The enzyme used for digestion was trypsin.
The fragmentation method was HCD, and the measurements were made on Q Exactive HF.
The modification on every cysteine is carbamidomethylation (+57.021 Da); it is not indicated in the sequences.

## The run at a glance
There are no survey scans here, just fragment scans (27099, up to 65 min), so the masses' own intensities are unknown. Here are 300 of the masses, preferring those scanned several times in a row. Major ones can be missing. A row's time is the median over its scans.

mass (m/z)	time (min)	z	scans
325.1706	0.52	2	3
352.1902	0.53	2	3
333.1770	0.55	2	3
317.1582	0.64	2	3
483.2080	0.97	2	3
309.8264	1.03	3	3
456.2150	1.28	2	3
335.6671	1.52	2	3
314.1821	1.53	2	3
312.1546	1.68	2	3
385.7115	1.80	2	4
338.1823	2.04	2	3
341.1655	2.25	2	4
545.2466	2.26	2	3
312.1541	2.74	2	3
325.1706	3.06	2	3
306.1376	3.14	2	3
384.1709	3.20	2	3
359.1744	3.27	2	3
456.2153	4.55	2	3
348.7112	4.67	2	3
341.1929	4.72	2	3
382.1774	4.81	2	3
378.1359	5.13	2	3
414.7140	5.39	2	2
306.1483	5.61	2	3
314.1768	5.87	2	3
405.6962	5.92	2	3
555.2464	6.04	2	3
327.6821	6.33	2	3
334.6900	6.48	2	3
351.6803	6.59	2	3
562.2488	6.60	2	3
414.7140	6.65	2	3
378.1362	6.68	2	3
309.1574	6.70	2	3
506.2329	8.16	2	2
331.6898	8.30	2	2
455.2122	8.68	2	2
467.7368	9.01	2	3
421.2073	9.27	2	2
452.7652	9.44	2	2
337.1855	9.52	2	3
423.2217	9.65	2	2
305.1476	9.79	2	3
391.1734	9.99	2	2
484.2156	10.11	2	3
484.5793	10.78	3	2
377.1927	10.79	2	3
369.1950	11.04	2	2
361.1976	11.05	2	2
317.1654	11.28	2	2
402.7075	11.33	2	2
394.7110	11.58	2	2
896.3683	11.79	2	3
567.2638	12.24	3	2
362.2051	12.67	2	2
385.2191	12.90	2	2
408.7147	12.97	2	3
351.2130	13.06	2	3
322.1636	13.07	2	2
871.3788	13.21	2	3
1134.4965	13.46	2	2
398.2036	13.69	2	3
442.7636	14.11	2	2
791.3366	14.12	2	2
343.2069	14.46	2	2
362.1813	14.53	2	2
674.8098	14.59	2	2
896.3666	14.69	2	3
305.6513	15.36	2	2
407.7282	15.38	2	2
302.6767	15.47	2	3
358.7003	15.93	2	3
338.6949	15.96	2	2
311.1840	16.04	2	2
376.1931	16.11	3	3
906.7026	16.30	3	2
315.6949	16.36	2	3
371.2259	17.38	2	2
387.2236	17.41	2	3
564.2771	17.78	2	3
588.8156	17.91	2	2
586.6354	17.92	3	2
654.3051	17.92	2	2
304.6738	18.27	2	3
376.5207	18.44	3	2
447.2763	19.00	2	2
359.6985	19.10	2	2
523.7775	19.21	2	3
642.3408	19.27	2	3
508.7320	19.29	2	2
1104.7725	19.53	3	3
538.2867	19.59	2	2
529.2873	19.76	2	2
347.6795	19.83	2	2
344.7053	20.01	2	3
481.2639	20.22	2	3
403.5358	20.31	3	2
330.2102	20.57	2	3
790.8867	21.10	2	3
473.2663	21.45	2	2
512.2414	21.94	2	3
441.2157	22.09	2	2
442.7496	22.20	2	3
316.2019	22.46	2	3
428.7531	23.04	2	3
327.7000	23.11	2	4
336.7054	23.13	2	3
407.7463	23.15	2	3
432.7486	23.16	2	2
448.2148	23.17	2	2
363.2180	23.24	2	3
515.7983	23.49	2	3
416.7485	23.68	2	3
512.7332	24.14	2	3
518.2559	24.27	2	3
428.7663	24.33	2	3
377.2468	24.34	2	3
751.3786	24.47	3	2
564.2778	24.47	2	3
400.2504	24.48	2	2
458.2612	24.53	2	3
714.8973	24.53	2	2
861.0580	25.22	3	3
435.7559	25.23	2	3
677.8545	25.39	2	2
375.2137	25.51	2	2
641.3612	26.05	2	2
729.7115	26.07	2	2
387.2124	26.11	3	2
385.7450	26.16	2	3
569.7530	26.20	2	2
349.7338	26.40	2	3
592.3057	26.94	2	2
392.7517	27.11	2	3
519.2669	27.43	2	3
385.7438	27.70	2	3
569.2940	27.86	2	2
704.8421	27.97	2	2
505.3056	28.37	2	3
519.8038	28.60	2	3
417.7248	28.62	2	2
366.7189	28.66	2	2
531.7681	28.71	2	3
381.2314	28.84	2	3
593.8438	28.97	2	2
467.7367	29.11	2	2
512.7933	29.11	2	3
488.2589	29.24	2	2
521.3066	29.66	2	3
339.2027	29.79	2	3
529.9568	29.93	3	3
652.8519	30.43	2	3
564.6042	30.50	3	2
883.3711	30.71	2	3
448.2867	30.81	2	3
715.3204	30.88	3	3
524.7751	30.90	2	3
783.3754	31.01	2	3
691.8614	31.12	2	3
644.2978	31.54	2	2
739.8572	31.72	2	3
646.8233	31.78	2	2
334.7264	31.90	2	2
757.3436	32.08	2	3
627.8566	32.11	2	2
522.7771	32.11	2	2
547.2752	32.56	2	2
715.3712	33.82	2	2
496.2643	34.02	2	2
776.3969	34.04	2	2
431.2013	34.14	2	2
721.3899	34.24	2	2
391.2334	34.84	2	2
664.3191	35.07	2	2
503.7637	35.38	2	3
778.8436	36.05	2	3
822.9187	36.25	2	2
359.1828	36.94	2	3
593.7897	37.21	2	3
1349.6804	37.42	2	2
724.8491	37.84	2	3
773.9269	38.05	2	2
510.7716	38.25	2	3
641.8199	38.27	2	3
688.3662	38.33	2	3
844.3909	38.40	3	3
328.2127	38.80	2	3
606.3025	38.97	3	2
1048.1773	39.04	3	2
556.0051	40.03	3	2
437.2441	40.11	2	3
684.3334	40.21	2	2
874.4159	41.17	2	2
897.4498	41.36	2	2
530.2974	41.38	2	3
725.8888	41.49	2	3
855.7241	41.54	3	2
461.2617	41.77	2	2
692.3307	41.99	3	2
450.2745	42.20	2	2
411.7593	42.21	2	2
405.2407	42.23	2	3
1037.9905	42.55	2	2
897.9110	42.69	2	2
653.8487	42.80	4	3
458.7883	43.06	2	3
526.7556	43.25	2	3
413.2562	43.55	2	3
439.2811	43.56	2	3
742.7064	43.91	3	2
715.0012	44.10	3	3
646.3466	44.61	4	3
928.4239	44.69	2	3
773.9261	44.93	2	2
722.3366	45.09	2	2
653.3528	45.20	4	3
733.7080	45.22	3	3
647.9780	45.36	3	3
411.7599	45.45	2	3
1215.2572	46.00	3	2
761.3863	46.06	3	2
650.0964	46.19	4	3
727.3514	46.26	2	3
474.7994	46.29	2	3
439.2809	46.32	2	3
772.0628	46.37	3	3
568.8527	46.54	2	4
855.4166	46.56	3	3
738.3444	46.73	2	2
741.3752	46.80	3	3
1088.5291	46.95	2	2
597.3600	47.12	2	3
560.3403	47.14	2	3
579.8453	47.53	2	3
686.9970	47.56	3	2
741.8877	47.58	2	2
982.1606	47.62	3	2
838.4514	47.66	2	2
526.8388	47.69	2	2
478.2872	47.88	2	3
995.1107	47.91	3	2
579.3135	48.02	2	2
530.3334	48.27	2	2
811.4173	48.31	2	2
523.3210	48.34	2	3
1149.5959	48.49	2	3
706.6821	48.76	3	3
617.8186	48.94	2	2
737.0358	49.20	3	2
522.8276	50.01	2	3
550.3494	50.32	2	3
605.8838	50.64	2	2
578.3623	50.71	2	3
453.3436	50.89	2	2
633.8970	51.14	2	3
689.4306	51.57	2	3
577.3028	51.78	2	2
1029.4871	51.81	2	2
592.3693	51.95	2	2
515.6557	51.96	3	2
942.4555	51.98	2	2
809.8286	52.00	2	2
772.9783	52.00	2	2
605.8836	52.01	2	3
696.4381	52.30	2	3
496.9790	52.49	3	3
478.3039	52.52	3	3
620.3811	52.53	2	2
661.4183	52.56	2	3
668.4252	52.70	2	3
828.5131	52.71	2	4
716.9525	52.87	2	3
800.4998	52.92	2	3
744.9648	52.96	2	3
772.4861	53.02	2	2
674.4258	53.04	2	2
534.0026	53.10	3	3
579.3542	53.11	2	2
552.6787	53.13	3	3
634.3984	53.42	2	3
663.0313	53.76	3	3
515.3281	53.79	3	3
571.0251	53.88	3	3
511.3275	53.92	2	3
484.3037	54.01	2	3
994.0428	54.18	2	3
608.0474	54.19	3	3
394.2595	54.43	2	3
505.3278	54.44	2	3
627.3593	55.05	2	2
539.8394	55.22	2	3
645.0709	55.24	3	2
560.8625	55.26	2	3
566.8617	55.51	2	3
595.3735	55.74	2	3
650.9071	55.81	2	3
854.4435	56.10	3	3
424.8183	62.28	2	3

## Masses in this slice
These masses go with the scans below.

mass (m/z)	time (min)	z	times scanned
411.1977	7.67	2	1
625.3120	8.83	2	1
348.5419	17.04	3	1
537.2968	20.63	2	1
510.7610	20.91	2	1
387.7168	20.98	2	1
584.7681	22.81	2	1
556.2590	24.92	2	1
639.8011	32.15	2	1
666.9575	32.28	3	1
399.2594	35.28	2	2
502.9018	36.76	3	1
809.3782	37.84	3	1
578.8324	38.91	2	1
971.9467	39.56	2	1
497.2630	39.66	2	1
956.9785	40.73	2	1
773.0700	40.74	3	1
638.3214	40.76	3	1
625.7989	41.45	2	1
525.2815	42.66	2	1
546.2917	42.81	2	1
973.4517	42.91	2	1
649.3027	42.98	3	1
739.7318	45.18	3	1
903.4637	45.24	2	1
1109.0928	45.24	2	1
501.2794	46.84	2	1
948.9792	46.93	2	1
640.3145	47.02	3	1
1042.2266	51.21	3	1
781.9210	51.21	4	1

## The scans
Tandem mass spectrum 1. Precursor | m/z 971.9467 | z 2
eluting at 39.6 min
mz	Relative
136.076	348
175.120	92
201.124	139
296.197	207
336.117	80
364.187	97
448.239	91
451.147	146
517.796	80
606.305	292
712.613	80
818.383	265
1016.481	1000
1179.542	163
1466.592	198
Rank 1: ISIYGDDYPTPDGTCIR, very high, 99%
Explained peaks: 136.076 imm. Y | 175.120 y1+ | 201.124 b2+ | 296.197 b3-H2O+ | 336.117 internal-YGD | 364.187 internal-SIY | 448.239 y3+ | 451.147 internal-YGDD | 606.305 y5+ | 818.383 y7+ | 1016.481 y9+ | 1179.542 y10+

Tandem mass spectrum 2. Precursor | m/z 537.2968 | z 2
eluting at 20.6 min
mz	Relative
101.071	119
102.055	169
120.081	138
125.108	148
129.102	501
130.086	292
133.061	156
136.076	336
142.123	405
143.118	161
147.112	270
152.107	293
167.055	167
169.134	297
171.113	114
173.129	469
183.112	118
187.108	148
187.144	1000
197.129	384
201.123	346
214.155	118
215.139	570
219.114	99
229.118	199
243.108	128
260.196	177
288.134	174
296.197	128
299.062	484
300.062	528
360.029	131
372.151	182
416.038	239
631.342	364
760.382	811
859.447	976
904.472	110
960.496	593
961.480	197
Rank 1: LTVENQELK, very high, 99%
Explained peaks: 101.071 imm. Q | 102.055 imm. E | 129.102 y1-H2O+ | 130.086 y1-NH3+ | 147.112 y1+ | 173.129 internal-TV-CO | 183.112 internal-TV-H2O | 187.144 a2+ | 197.129 b2-H2O+ | 201.123 internal-TV | 215.139 b2+ | 229.118 internal-VE | 243.108 internal-NQ | 260.196 y2+ | 296.197 b3-H2O+ | 372.151 internal-ENQ | 631.342 y5+ | 760.382 y6+ | 859.447 y7+ | 960.496 y8+

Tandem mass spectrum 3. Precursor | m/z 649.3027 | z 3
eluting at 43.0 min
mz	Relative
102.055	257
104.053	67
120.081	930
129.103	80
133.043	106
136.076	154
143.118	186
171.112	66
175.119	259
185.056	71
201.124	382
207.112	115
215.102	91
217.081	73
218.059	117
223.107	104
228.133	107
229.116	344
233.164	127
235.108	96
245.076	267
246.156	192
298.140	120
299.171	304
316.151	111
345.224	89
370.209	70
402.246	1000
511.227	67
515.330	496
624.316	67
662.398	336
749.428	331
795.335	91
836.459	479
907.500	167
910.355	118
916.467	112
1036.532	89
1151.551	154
Rank 1: VESYGCVDEASSFIGVAR, very high, 99%
Explained peaks: 102.055 imm. E | 120.081 imm. F | 133.043 imm. C(cam) | 136.076 imm. Y | 143.118 internal-IG-CO | 171.112 internal-IG | 175.119 y1+ | 201.124 a2+ | 207.112 internal-SF-CO | 215.102 internal-VD | 217.081 internal-ES | 218.059 internal-GC | 228.133 internal-GVA | 229.116 b2+ | 235.108 internal-SF | 245.076 internal-DE | 246.156 y2+ | 298.140 b3-H2O+ | 316.151 b3+ | 345.224 y3+ | 402.246 y4+ | 515.330 y5+ | 662.398 y6+ | 749.428 y7+ | 795.335 b7+ | 836.459 y8+ | 907.500 y9+ | 910.355 b8+ | 1036.532 y10+

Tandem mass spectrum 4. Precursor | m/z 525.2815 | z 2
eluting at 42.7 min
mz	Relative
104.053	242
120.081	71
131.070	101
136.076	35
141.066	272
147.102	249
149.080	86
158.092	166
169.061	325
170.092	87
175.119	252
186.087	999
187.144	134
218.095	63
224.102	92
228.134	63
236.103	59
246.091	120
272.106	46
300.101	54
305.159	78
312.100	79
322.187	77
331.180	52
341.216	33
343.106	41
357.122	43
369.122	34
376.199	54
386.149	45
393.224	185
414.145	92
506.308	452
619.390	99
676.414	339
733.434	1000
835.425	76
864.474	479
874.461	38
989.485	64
Rank 1: ANMGGILAFR, very high, 99%
Explained peaks: 104.053 imm. M | 120.081 imm. F | 158.092 a2+ | 169.061 b2-NH3+ | 175.119 y1+ | 186.087 b2+ | 218.095 internal-NM-CO | 228.134 internal-GGI | 246.091 internal-NM | 300.101 b3-NH3+ | 305.159 y2-NH3+ | 322.187 y2+ | 341.216 internal-GGIL | 357.122 b4-NH3+ | 376.199 y3-NH3+ | 393.224 y3+ | 414.145 b5-NH3+ | 506.308 y4+ | 619.390 y5+ | 676.414 y6+ | 733.434 y7+ | 864.474 y8+

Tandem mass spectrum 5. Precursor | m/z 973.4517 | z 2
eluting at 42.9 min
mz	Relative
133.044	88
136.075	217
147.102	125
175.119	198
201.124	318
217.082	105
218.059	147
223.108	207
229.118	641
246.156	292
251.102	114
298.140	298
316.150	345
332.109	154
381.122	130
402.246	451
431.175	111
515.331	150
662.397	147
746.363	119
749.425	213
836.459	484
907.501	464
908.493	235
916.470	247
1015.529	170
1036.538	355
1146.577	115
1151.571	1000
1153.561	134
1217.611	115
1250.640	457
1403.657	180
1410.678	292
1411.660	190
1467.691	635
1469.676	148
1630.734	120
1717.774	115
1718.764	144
Same neutral mass as scan 3, in a different charge state and at about the same time. The peaks in common include scan 3's y2+, y4+, y5+, y6+, y7+, y8+, y9+ and y10+.
Rank 1: VESYGCVDEASSFIGVAR, very high, 99%
Explained peaks: 133.044 imm. C(cam) | 136.075 imm. Y | 175.119 y1+ | 201.124 a2+ | 217.082 internal-ES | 218.059 internal-GC | 223.108 internal-SY-CO | 229.118 b2+ | 246.156 y2+ | 251.102 internal-SY | 298.140 b3-H2O+ | 316.150 b3+ | 381.122 internal-YGC | 402.246 y4+ | 515.331 y5+ | 662.397 y6+ | 749.425 y7+ | 836.459 y8+ | 907.501 y9+ | 1036.538 y10+ | 1151.571 y11+ | 1250.640 y12+ | 1410.678 y13+ | 1467.691 y14+ | 1630.734 y15+ | 1717.774 y16+ | 1718.764 y16+ iso1

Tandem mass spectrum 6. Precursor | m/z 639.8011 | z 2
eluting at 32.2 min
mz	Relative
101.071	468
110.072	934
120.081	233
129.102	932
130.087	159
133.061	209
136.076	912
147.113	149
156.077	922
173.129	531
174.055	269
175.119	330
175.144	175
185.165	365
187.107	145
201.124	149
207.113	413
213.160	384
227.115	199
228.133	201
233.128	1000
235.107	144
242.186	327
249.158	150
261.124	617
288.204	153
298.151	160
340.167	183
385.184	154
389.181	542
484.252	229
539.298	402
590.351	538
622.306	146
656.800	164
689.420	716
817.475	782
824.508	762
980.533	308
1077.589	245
Rank 1: not identified

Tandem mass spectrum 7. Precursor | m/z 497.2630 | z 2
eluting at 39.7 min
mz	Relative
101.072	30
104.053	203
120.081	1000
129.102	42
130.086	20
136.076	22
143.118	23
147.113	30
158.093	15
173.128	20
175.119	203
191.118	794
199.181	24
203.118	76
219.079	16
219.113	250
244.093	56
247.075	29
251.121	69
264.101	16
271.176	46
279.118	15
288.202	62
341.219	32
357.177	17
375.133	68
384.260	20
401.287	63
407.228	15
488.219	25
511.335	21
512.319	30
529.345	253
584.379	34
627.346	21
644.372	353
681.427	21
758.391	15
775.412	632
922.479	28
Rank 1: AFMDQIIR, very high, 99%
Explained peaks: 101.072 imm. Q | 104.053 imm. M | 120.081 imm. F | 158.093 y1-NH3+ | 175.119 y1+ | 191.118 a2+ | 219.079 internal-MD-CO | 219.113 b2+ | 244.093 internal-DQ | 247.075 internal-MD | 251.121 internal-FM-CO | 271.176 y2-NH3+ | 279.118 internal-FM | 288.202 y2+ | 357.177 internal-DQI | 375.133 internal-MDQ | 384.260 y3-NH3+ | 401.287 y3+ | 488.219 internal-MDQI | 511.335 y4-H2O+ | 512.319 y4-NH3+ | 529.345 y4+ | 627.346 y5-NH3+ | 644.372 y5+ | 758.391 y6-NH3+ | 775.412 y6+ | 922.479 y7+

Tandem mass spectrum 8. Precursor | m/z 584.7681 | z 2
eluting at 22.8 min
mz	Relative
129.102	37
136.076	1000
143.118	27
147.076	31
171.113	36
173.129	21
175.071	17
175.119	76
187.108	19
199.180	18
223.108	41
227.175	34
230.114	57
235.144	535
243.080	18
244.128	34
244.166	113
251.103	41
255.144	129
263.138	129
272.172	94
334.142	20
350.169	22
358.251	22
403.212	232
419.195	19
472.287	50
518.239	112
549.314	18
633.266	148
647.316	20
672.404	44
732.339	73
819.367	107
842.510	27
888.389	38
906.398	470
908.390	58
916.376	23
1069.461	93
Rank 1: VYSSVDDMPR, very high, 99%
Explained peaks: 136.076 imm. Y | 147.076 internal-SS-CO | 175.071 internal-SS | 175.119 y1+ | 187.108 internal-SV | 223.108 internal-YS-CO | 235.144 a2+ | 251.103 internal-YS | 255.144 y2-NH3+ | 263.138 b2+ | 272.172 y2+ | 350.169 b3+ | 403.212 y3+ | 419.195 b4-H2O+ | 518.239 y4+ | 633.266 y5+ | 732.339 y6+ | 819.367 y7+ | 888.389 y8-H2O+ | 906.398 y8+ | 1069.461 y9+

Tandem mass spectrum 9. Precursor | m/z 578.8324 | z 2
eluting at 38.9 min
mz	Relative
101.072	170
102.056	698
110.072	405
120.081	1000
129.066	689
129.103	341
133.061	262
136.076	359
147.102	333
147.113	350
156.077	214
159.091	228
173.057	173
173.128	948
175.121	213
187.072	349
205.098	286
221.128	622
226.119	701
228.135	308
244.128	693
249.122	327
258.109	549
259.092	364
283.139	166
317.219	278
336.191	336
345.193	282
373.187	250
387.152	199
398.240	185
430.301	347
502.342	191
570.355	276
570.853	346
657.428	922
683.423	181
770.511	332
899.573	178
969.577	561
Rank 1: AGEEIGVALGIK, very high, 99%
Explained peaks: 101.072 a2+ | 102.056 imm. E | 129.066 b2+ | 129.103 y1-H2O+ | 147.113 y1+ | 228.135 internal-GVA | 258.109 b3+ | 317.219 y3+ | 387.152 b4+ | 430.301 y4+ | 657.428 y7+ | 770.511 y8+

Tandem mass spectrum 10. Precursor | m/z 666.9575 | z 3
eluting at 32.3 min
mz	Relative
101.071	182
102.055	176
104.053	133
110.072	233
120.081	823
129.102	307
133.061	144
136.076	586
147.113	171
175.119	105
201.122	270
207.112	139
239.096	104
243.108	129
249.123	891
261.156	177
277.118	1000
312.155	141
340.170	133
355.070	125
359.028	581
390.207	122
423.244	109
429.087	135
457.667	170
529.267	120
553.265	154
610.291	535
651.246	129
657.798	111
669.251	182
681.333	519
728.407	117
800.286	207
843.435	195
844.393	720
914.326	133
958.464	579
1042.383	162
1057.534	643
Rank 1: EDHADTMNQIYAGYASGR, very high, 99%
Explained peaks: 101.071 imm. Q | 102.055 a1+ | 104.053 imm. M | 110.072 imm. H | 136.076 imm. Y | 175.119 y1+ | 390.207 y4+ | 457.667 b8++ | 553.265 y5+ | 610.291 y6+ | 651.246 b6-H2O+ | 669.251 b6+ | 681.333 y7+ | 800.286 b7+ | 844.393 y8+ | 914.326 b8+ | 1042.383 b9+

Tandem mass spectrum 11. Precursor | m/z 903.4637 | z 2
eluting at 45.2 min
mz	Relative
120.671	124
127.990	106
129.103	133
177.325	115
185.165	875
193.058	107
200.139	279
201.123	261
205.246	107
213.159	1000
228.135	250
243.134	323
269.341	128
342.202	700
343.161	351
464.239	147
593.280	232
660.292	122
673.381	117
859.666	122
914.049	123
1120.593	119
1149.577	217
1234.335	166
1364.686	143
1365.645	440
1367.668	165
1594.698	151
Rank 1: VLEVTDGCLLIETSEK, high, 90%
Explained peaks: 129.103 y1-H2O+ | 185.165 a2+ | 201.123 internal-VT | 213.159 b2+ | 243.134 internal-LE | 342.202 b3+ | 464.239 y4+ | 593.280 y5+ | 1149.577 y10+ | 1365.645 y12+

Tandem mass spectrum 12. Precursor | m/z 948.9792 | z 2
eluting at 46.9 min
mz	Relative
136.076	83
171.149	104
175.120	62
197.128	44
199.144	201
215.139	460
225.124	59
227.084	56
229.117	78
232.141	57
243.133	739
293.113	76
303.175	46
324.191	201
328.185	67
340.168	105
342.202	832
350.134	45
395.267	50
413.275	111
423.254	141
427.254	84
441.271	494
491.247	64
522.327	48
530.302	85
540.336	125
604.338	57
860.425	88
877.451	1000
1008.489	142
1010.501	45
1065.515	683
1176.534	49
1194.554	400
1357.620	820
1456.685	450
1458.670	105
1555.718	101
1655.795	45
Rank 1: EIVVVYEGMPSYGGLAGR, very high, 99%
Explained peaks: 136.076 imm. Y | 171.149 internal-VV-CO | 175.120 y1+ | 199.144 internal-VV | 215.139 a2+ | 225.124 b2-H2O+ | 232.141 y2+ | 243.133 b2+ | 293.113 internal-YE | 303.175 y3+ | 324.191 b3-H2O+ | 342.202 b3+ | 350.134 internal-YEG | 413.275 a4+ | 423.254 b4-H2O+ | 441.271 b4+ | 491.247 internal-VVYE | 522.327 b5-H2O+ | 530.302 y6+ | 540.336 b5+ | 860.425 y9-NH3+ | 877.451 y9+ | 1008.489 y10+ | 1065.515 y11+ | 1176.534 y12-H2O+ | 1194.554 y12+ | 1357.620 y13+ | 1456.685 y14+

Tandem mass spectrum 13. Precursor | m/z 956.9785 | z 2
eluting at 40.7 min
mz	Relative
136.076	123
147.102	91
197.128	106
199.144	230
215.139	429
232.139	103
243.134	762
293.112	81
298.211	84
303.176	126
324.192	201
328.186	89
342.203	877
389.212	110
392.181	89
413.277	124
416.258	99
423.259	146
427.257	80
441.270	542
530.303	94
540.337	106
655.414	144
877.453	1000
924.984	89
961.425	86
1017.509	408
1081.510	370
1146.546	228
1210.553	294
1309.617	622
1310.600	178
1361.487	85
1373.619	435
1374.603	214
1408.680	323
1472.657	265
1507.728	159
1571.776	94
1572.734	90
Relative to scan 12, this peptide measures about 16.00 Da heavier. Recurring here: scan 12's b2+, b3+, b4+, b5+, y2+, y3+, y6+ and y9+. Shifted by that mass: scan 12's y11+ to 1081.510, y12+ to 1210.553, y13+ to 1373.619, y14+ to 1472.657.
Rank 1: EIVVVYEGM(ox)PSYGGLAGR, very high, 99%
Explained peaks: 136.076 imm. Y | 199.144 internal-VV | 215.139 a2+ | 232.139 y2+ | 243.134 b2+ | 293.112 internal-YE | 298.211 internal-VVV | 303.176 y3+ | 324.192 b3-H2O+ | 342.203 b3+ | 392.181 internal-VYE | 413.277 a4+ | 416.258 y4+ | 423.259 b4-H2O+ | 441.270 b4+ | 530.303 y6+ | 540.337 b5+ | 877.453 y9+ | 1017.509 y11-CH4SO+ | 1081.510 y11+ | 1146.546 y12-CH4SO+ | 1210.553 y12+ | 1309.617 y13-CH4SO+ | 1373.619 y13+ | 1408.680 y14-CH4SO+ | 1472.657 y14+ | 1571.776 y15+

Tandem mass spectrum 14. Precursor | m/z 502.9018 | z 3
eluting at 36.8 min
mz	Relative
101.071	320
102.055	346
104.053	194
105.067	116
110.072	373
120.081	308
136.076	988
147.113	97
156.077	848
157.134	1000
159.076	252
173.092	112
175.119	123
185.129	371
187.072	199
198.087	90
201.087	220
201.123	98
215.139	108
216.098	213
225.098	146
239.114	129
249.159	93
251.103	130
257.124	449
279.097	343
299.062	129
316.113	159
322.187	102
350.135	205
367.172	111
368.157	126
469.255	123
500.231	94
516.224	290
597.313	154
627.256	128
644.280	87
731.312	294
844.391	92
Rank 1: ALYDAELSQMQTH, very high, 99%
Explained peaks: 101.071 imm. Q | 102.055 imm. E | 104.053 imm. M | 110.072 imm. H | 136.076 imm. Y | 156.077 y1+ | 157.134 a2+ | 159.076 internal-DA-CO | 173.092 internal-AE-CO | 185.129 b2+ | 187.072 internal-DA | 198.087 internal-SQ-H2O | 201.087 internal-AE | 201.123 internal-LS | 216.098 internal-SQ | 239.114 y2-H2O+ | 251.103 internal-YD-CO | 257.124 y2+ | 279.097 internal-YD | 316.113 internal-DAE | 350.135 internal-YDA | 367.172 y3-H2O+ | 368.157 y3-NH3+ | 516.224 y4+ | 627.256 y5-NH3+ | 644.280 y5+ | 731.312 y6+ | 844.391 y7+

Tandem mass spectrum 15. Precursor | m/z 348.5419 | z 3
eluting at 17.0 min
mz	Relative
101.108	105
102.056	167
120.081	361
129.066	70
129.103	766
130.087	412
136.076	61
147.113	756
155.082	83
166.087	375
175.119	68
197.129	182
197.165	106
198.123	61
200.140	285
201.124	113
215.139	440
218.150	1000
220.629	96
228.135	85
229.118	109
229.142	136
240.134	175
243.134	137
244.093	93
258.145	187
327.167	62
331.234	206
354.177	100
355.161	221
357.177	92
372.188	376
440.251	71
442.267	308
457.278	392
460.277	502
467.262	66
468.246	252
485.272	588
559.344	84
Rank 1: KENIVEIAK, very high, 99%
Explained peaks: 101.108 a1+ | 102.056 imm. E | 129.103 y1-H2O+ | 130.087 y1-NH3+ | 147.113 y1+ | 200.140 y2-H2O+ | 201.124 y2-NH3+ | 215.139 internal-EI-CO | 218.150 y2+ | 228.135 internal-NI | 229.118 internal-VE | 240.134 b2-H2O+ | 243.134 internal-EI | 244.093 internal-EN | 258.145 b2+ | 331.234 y3+ | 354.177 b3-H2O+ | 355.161 b3-NH3+ | 357.177 internal-ENI | 372.188 b3+ | 440.251 b8-H2O++ | 442.267 y4-H2O+ | 457.278 a4+ | 460.277 y4+ | 467.262 b4-H2O+ | 468.246 b4-NH3+ | 485.272 b4+ | 559.344 y5+

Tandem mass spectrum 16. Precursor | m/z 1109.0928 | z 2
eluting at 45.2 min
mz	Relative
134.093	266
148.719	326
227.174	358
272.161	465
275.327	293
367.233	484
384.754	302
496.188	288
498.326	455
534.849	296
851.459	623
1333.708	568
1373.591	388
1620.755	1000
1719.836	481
Rank 1: VATILVGDDPASQVYLNSQVK, high, 90%
Explained peaks: 227.174 internal-IL | 272.161 b3+ | 367.233 b4-H2O+ | 498.326 b5+ | 851.459 y7+ | 1333.708 y12+ | 1620.755 y15+ | 1719.836 y16+

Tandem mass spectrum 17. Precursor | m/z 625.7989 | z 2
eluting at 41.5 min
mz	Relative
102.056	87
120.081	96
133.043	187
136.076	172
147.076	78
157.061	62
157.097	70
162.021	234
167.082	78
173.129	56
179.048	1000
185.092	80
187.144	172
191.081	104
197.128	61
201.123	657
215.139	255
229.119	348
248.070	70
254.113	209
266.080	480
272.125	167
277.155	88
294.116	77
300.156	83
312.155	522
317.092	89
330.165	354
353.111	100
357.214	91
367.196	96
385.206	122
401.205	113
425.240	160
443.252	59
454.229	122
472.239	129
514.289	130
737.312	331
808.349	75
Rank 1: DLTLAPSSLSSC, very high, 99%
Explained peaks: 133.043 imm. C(cam) | 157.097 internal-PS-CO | 167.082 internal-PS-H2O | 179.048 y1+ | 185.092 internal-PS | 187.144 internal-LT-CO | 197.128 internal-LT-H2O | 201.123 a2+ | 215.139 internal-LT | 229.119 b2+ | 248.070 y2-H2O+ | 254.113 internal-PSS-H2O | 266.080 y2+ | 272.125 internal-PSS | 312.155 b3-H2O+ | 330.165 b3+ | 353.111 y3+ | 385.206 internal-PSSL | 425.240 b4-H2O+ | 443.252 b4+ | 472.239 internal-PSSLS | 514.289 b5+ | 737.312 y7+ | 808.349 y8+

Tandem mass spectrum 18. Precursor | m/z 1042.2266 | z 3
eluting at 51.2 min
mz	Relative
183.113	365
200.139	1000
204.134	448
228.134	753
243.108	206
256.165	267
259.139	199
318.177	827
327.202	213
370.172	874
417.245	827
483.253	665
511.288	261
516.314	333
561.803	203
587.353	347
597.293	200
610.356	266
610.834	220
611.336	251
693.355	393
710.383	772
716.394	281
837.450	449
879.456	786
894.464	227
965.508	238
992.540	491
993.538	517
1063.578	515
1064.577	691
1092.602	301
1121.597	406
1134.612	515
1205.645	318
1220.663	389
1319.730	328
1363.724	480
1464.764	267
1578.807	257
Rank 1: QVPSGQLPSAVGVVVQNTGTAAAIYEAVVNGK, very high, 98%
Explained peaks: 200.139 a2+ | 204.134 y2+ | 228.134 b2+ | 243.108 internal-QN | 256.165 internal-VGV | 318.177 y3+ | 327.202 internal-VVQ | 370.172 internal-PSGQ | 417.245 y4+ | 483.253 internal-PSGQL | 511.288 internal-PSAVGV | 516.314 y5+ | 587.353 y6+ | 597.293 b6+ | 693.355 b7-NH3+ | 710.383 b7+ | 716.394 y7+ | 879.456 y8+ | 894.464 b9+ | 965.508 b10+ | 992.540 y9+ | 993.538 y20-H2O++ | 1063.578 y10+ | 1064.577 b11+ | 1121.597 b12+ | 1134.612 y11+ | 1205.645 y12+ | 1220.663 b13+ | 1319.730 b14+ | 1363.724 y14+ | 1464.764 y15+ | 1578.807 y16+

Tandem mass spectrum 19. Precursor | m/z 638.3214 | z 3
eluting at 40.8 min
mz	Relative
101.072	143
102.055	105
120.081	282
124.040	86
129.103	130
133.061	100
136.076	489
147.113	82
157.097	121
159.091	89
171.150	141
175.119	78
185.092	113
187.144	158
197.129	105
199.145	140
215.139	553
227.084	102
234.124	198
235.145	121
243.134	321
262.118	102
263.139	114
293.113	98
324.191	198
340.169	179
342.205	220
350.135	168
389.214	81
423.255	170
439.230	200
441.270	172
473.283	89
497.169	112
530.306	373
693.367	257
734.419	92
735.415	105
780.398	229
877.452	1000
The same neutral mass as scan 13, at another charge and at about the same time. The peaks in common include that scan's b2+, b3+, b4+, y6+ and y9+.
Rank 1: EIVVVYEGM(ox)PSYGGLAGR, very high, 99%
Explained peaks: 102.055 a1+ | 136.076 imm. Y | 157.097 internal-PS-CO | 171.150 internal-VV-CO | 175.119 y1+ | 185.092 internal-PS | 199.145 internal-VV | 215.139 a2+ | 235.145 internal-VY-CO | 243.134 b2+ | 263.139 internal-VY | 293.113 internal-YE | 324.191 b3-H2O+ | 342.205 b3+ | 350.135 internal-YEG | 439.230 y9++ | 441.270 b4+ | 473.283 y5+ | 497.169 internal-YEGM(ox) | 530.306 y6+ | 693.367 y7+ | 780.398 y8+ | 877.452 y9+

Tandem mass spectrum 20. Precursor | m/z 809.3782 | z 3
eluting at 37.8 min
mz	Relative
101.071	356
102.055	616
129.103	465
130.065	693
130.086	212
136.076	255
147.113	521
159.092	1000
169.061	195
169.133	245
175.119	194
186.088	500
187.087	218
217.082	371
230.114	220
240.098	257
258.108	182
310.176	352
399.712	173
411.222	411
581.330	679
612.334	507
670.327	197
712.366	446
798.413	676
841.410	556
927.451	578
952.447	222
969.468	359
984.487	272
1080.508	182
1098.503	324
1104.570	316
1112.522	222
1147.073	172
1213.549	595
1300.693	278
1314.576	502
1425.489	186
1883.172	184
Rank 1: KPSADLWEGQTDEQEMGLTYK, very high, 99%
Explained peaks: 101.071 imm. Q | 102.055 imm. E | 129.103 y1-H2O+ | 130.086 y1-NH3+ | 136.076 imm. Y | 147.113 y1+ | 159.092 imm. W | 186.088 internal-GQ | 217.082 internal-TD | 230.114 internal-QT | 240.098 internal-EQ-H2O | 258.108 internal-EQ | 310.176 y2+ | 399.712 b7++ | 411.222 y3+ | 581.330 y5+ | 612.334 b6+ | 712.366 y6+ | 798.413 b7+ | 841.410 y7+ | 927.451 b8+ | 952.447 y8-NH3+ | 969.468 y8+ | 984.487 b9+ | 1080.508 y9-H2O+ | 1098.503 y9+ | 1112.522 b10+ | 1213.549 y10+ | 1314.576 y11+

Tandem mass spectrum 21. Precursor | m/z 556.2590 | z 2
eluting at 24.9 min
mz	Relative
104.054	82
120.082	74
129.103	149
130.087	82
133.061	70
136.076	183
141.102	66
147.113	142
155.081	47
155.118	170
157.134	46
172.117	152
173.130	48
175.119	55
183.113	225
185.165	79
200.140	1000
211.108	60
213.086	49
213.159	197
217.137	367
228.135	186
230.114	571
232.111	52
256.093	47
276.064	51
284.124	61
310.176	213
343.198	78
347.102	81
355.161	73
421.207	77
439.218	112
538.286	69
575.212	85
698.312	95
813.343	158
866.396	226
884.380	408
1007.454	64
Rank 1: NLADCVEYK, very high, 99%
Explained peaks: 129.103 y1-H2O+ | 130.087 y1-NH3+ | 136.076 imm. Y | 147.113 y1+ | 200.140 a2+ | 211.108 b2-NH3+ | 228.135 b2+ | 276.064 internal-DC | 310.176 y2+ | 347.102 internal-ADC | 421.207 y3-H2O+ | 439.218 y3+ | 538.286 y4+ | 698.312 y5+ | 813.343 y6+ | 884.380 y7+

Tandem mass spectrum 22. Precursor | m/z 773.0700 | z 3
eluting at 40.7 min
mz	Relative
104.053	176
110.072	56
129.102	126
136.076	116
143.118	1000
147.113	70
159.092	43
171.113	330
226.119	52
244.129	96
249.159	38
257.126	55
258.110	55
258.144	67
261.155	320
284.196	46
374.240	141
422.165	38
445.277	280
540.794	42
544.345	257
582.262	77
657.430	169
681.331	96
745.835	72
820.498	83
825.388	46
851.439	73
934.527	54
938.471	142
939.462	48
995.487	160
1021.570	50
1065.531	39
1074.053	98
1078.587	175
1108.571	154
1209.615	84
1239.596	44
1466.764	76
Rank 1: GISGATQHVSGIMGSNYIVAINK, very high, 99%
Explained peaks: 104.053 imm. M | 110.072 imm. H | 129.102 y1-H2O+ | 136.076 imm. Y | 143.118 a2+ | 147.113 y1+ | 171.113 b2+ | 244.129 y2-NH3+ | 258.144 b3+ | 261.155 y2+ | 284.196 internal-IVA | 374.240 y3+ | 422.165 internal-GSNY | 445.277 y4+ | 544.345 y5+ | 657.430 y6+ | 820.498 y7+ | 851.439 b9+ | 934.527 y8+ | 938.471 b10+ | 995.487 b11+ | 1021.570 y9+ | 1065.531 y21-NH3++ | 1074.053 y21++ | 1078.587 y10+ | 1108.571 b12+ | 1209.615 y11+ | 1466.764 y14+

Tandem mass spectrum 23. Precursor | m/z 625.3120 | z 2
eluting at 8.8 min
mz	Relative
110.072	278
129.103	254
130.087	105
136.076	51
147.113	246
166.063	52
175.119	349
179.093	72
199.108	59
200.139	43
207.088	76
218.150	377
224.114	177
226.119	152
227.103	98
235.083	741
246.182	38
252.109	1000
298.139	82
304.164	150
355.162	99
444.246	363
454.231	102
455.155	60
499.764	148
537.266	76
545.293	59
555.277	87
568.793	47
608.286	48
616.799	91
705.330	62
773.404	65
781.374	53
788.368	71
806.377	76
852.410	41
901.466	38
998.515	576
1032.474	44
Rank 1: NHPQEVTPEAK, very high, 99%
Explained peaks: 110.072 imm. H | 129.103 y1-H2O+ | 130.087 y1-NH3+ | 147.113 y1+ | 199.108 internal-TP | 200.139 y2-H2O+ | 218.150 y2+ | 224.114 a2+ | 226.119 internal-PQ | 227.103 internal-PE | 235.083 b2-NH3+ | 252.109 b2+ | 298.139 internal-PEA | 355.162 internal-PQE | 444.246 y4+ | 454.231 internal-PQEV | 499.764 y9++ | 545.293 y5+ | 555.277 internal-PQEVT | 616.799 parent-NH3++ | 705.330 b6+ | 773.404 y7+ | 788.368 b7-H2O+ | 806.377 b7+ | 901.466 y8+ | 998.515 y9+ | 1032.474 b9+

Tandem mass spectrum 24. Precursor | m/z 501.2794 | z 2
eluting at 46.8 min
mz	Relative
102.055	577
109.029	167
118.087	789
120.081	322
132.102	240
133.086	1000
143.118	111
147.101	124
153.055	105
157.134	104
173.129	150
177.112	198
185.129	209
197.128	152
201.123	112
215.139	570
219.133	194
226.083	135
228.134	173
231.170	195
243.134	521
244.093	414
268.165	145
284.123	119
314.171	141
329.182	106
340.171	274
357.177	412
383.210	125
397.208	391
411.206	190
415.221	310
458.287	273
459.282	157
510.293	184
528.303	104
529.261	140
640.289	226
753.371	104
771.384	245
Rank 1: LEATINELV, high, 90%
Explained peaks: 102.055 imm. E | 118.087 y1+ | 215.139 a2+ | 231.170 y2+ | 243.134 b2+ | 314.171 b3+ | 329.182 internal-TIN | 357.177 internal-INE | 397.208 b4-H2O+ | 415.221 b4+ | 510.293 b5-H2O+ | 528.303 b5+ | 753.371 b7-H2O+ | 771.384 b7+

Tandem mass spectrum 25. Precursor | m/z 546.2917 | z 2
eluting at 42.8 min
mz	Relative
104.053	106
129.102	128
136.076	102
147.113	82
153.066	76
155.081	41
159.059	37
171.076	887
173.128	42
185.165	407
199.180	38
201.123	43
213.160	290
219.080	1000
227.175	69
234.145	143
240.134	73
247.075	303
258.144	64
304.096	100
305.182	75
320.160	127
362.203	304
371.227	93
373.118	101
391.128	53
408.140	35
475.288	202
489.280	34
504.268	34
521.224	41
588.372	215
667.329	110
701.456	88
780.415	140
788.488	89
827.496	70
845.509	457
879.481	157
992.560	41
Rank 1: DMGSILLGASK, very high, 99%
Explained peaks: 104.053 imm. M | 129.102 y1-H2O+ | 147.113 y1+ | 173.128 internal-SI-CO | 199.180 internal-IL-CO | 201.123 internal-SI | 219.080 a2+ | 227.175 internal-IL | 234.145 y2+ | 240.134 internal-GSI-H2O | 247.075 b2+ | 258.144 internal-GSI | 304.096 b3+ | 305.182 y3+ | 362.203 y4+ | 371.227 internal-GSIL | 373.118 b4-H2O+ | 391.128 b4+ | 475.288 y5+ | 588.372 y6+ | 701.456 y7+ | 788.488 y8+ | 827.496 y9-H2O+ | 845.509 y9+

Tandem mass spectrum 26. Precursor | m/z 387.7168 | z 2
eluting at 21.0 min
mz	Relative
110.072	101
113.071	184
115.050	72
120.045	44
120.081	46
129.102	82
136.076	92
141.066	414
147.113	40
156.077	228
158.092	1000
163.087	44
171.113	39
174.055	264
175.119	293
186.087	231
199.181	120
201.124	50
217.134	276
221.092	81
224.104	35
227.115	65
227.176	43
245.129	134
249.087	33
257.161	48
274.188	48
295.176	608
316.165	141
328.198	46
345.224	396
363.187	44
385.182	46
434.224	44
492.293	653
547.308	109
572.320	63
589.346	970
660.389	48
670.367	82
Rank 1: NAPFAVR, very high, 99%
Explained peaks: 120.081 imm. F | 158.092 a2+ | 171.113 internal-AV | 175.119 y1+ | 186.087 b2+ | 217.134 internal-PF-CO | 245.129 internal-PF | 257.161 y2-NH3+ | 274.188 y2+ | 295.176 y5++ | 316.165 internal-APF | 328.198 y3-NH3+ | 345.224 y3+ | 492.293 y4+ | 572.320 y5-NH3+ | 589.346 y5+ | 660.389 y6+

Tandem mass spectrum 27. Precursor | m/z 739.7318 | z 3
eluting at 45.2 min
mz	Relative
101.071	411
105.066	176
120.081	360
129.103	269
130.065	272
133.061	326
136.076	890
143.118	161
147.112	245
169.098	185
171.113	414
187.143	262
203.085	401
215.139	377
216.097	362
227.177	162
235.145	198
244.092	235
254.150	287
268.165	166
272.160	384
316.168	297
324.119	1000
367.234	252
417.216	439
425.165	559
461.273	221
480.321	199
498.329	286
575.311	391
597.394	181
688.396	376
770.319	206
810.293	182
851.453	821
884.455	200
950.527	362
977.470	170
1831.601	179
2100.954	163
Same neutral mass as scan 16, in a different charge state and at about the same time. Recurring here: scan 16's b3+, b5+ and y7+.
Rank 1: VATILVGDDPASQVYLNSQVK, very high, 99%
Explained peaks: 101.071 imm. Q | 129.103 y1-H2O+ | 136.076 imm. Y | 143.118 a2+ | 147.112 y1+ | 169.098 internal-PA | 171.113 b2+ | 187.143 internal-TI-CO | 215.139 internal-TI | 216.097 internal-SQ | 254.150 b3-H2O+ | 272.160 b3+ | 367.234 b4-H2O+ | 461.273 y4+ | 480.321 b5-H2O+ | 498.329 b5+ | 575.311 y5+ | 597.394 b6+ | 688.396 y6+ | 851.453 y7+ | 884.455 b9+ | 950.527 y8+

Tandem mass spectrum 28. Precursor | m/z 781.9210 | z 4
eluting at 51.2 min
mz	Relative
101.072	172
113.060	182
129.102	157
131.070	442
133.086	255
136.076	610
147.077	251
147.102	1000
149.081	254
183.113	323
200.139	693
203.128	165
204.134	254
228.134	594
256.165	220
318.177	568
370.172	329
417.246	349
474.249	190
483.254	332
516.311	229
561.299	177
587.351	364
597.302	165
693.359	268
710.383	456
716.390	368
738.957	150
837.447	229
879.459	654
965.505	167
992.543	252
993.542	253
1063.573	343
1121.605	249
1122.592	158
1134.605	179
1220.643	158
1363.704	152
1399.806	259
Same neutral mass as scan 18, at another charge and at about the same time. Recurring here: scan 18's y5+, y6+, y7+, y8+, y9+, y10+, y11+ and y14+.
Rank 1: QVPSGQLPSAVGVVVQNTGTAAAIYEAVVNGK, very high, 99%
Explained peaks: 101.072 a1+ | 129.102 y1-H2O+ | 136.076 imm. Y | 200.139 a2+ | 204.134 y2+ | 228.134 b2+ | 256.165 internal-VGV | 318.177 y3+ | 370.172 internal-PSGQ | 417.246 y4+ | 483.254 internal-PSGQL | 516.311 y5+ | 587.351 y6+ | 597.302 b6+ | 693.359 b7-NH3+ | 710.383 b7+ | 716.390 y7+ | 879.459 y8+ | 965.505 b10+ | 992.543 y9+ | 993.542 y20-H2O++ | 1063.573 y10+ | 1121.605 b12+ | 1134.605 y11+ | 1220.643 b13+ | 1363.704 y14+

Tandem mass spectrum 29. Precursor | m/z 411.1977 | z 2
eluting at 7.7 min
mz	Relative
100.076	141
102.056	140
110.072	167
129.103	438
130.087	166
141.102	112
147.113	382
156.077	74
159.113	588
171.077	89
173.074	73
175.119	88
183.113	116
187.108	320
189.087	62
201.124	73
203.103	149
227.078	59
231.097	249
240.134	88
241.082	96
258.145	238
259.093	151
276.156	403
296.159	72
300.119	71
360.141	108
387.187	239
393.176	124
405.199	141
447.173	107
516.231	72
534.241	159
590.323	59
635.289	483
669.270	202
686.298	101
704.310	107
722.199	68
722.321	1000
Rank 1: VSTEEEK, very high, 99%
Explained peaks: 102.056 imm. E | 129.103 y1-H2O+ | 130.087 y1-NH3+ | 147.113 y1+ | 159.113 a2+ | 171.077 internal-ST-H2O | 187.108 b2+ | 189.087 internal-ST | 203.103 internal-TE-CO | 231.097 internal-TE | 241.082 internal-EE-H2O | 258.145 y2-H2O+ | 259.093 internal-EE | 276.156 y2+ | 360.141 internal-TEE | 387.187 y3-H2O+ | 405.199 y3+ | 447.173 internal-STEE | 516.231 y4-H2O+ | 534.241 y4+ | 635.289 y5+ | 704.310 y6-H2O+ | 722.321 y6+

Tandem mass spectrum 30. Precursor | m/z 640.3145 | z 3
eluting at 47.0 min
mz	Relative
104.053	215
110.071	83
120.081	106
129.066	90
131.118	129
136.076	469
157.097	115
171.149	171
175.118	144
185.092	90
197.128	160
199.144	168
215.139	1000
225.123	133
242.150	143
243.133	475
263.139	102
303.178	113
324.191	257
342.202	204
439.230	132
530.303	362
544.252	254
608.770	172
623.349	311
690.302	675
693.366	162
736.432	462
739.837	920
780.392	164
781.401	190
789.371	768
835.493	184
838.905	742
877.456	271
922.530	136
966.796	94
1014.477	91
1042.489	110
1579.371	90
Compared with scan 12, this peptide measures about 21.98 Da heavier. Recurring here: that scan's b2+, b3+, y1+, y3+, y6+ and y9+.
Rank 1: EIVVVYEGMPSYGGLAGR, carrying a sodium ion in place of a proton (+21.982 Da) at an undetermined site, high, 90%
Explained peaks: 104.053 imm. M | 129.066 internal-AG | 136.076 imm. Y | 157.097 internal-PS-CO | 171.149 internal-VV-CO | 175.118 y1+ | 185.092 internal-PS | 199.144 internal-VV | 215.139 a2+ | 225.123 b2-H2O+ | 242.150 internal-GLA | 243.133 b2+ | 263.139 internal-VY | 303.178 y3+ | 324.191 b3-H2O+ | 342.202 b3+ | 439.230 y9++ | 530.303 y6+ | 608.770 y12++ | 690.302 y13++ | 693.366 y7+ | 739.837 y14++ | 780.392 y8+ | 789.371 y15++ | 838.905 y16++ | 877.456 y9+ | 1042.489 b9+

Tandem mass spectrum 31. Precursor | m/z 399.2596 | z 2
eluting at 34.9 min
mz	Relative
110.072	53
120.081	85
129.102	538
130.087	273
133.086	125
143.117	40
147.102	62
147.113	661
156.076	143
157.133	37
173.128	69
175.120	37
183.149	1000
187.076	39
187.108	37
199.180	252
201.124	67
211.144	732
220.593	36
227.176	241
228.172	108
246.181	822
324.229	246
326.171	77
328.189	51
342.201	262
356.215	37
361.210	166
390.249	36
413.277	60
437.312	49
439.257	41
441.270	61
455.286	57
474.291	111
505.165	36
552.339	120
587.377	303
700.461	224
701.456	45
Rank 1: PLLLDVK, very high, 99%
Explained peaks: 129.102 y1-H2O+ | 130.087 y1-NH3+ | 147.113 y1+ | 183.149 a2+ | 199.180 internal-LL-CO | 211.144 b2+ | 227.176 internal-LL | 228.172 y2-H2O+ | 246.181 y2+ | 324.229 b3+ | 328.189 internal-LDV | 342.201 internal-LLD | 361.210 y3+ | 437.312 b4+ | 441.270 internal-LLDV | 455.286 internal-LLLD | 474.291 y4+ | 552.339 b5+ | 587.377 y5+ | 700.461 y6+

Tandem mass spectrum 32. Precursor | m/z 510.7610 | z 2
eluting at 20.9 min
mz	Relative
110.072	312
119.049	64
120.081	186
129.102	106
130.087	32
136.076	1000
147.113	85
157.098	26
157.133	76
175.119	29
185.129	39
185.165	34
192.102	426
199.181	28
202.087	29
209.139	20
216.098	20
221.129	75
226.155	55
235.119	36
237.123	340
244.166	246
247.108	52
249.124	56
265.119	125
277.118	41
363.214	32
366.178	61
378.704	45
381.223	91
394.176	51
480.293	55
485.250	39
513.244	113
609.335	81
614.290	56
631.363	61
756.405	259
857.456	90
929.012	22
Rank 1: YTFEVHPK, very high, 99%
Explained peaks: 110.072 imm. H | 120.081 imm. F | 129.102 y1-H2O+ | 130.087 y1-NH3+ | 136.076 imm. Y | 147.113 y1+ | 221.129 internal-TF-CO | 226.155 y2-H2O+ | 235.119 internal-HP | 237.123 a2+ | 244.166 y2+ | 247.108 b2-H2O+ | 249.124 internal-TF | 265.119 b2+ | 277.118 internal-FE | 363.214 y3-H2O+ | 366.178 internal-EVH | 378.704 y6++ | 381.223 y3+ | 394.176 b3-H2O+ | 480.293 y4+ | 513.244 internal-FEVH | 609.335 y5+ | 756.405 y6+ | 857.456 y7+

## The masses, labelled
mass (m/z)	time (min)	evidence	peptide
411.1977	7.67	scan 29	VSTEEEK
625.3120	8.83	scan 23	NHPQEVTPEAK
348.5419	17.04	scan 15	KENIVEIAK
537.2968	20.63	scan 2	LTVENQELK
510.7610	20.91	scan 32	YTFEVHPK
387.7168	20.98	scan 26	NAPFAVR
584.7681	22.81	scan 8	VYSSVDDMPR
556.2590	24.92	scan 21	NLADCVEYK
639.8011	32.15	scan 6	unassigned
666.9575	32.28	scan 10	EDHADTMNQIYAGYASGR
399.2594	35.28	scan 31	PLLLDVK
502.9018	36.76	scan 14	ALYDAELSQMQTH
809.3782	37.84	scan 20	KPSADLWEGQTDEQEMGLTYK
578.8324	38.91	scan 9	AGEEIGVALGIK
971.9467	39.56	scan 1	ISIYGDDYPTPDGTCIR
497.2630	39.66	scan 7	AFMDQIIR
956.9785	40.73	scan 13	EIVVVYEGM(ox)PSYGGLAGR
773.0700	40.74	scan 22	GISGATQHVSGIMGSNYIVAINK
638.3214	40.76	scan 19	EIVVVYEGM(ox)PSYGGLAGR
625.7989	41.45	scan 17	DLTLAPSSLSSC
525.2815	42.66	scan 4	ANMGGILAFR
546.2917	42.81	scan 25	DMGSILLGASK
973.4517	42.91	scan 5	VESYGCVDEASSFIGVAR
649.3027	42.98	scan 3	VESYGCVDEASSFIGVAR
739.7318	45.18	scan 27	VATILVGDDPASQVYLNSQVK
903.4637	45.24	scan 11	VLEVTDGCLLIETSEK
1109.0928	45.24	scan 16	VATILVGDDPASQVYLNSQVK
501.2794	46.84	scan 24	LEATINELV
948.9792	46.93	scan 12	EIVVVYEGMPSYGGLAGR
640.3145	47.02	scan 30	EIVVVYEGMPSYGGLAGR with a sodium ion in place of a proton (+21.982 Da); the site is not settled
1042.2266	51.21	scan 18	QVPSGQLPSAVGVVVQNTGTAAAIYEAVVNGK
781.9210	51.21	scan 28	QVPSGQLPSAVGVVVQNTGTAAAIYEAVVNGK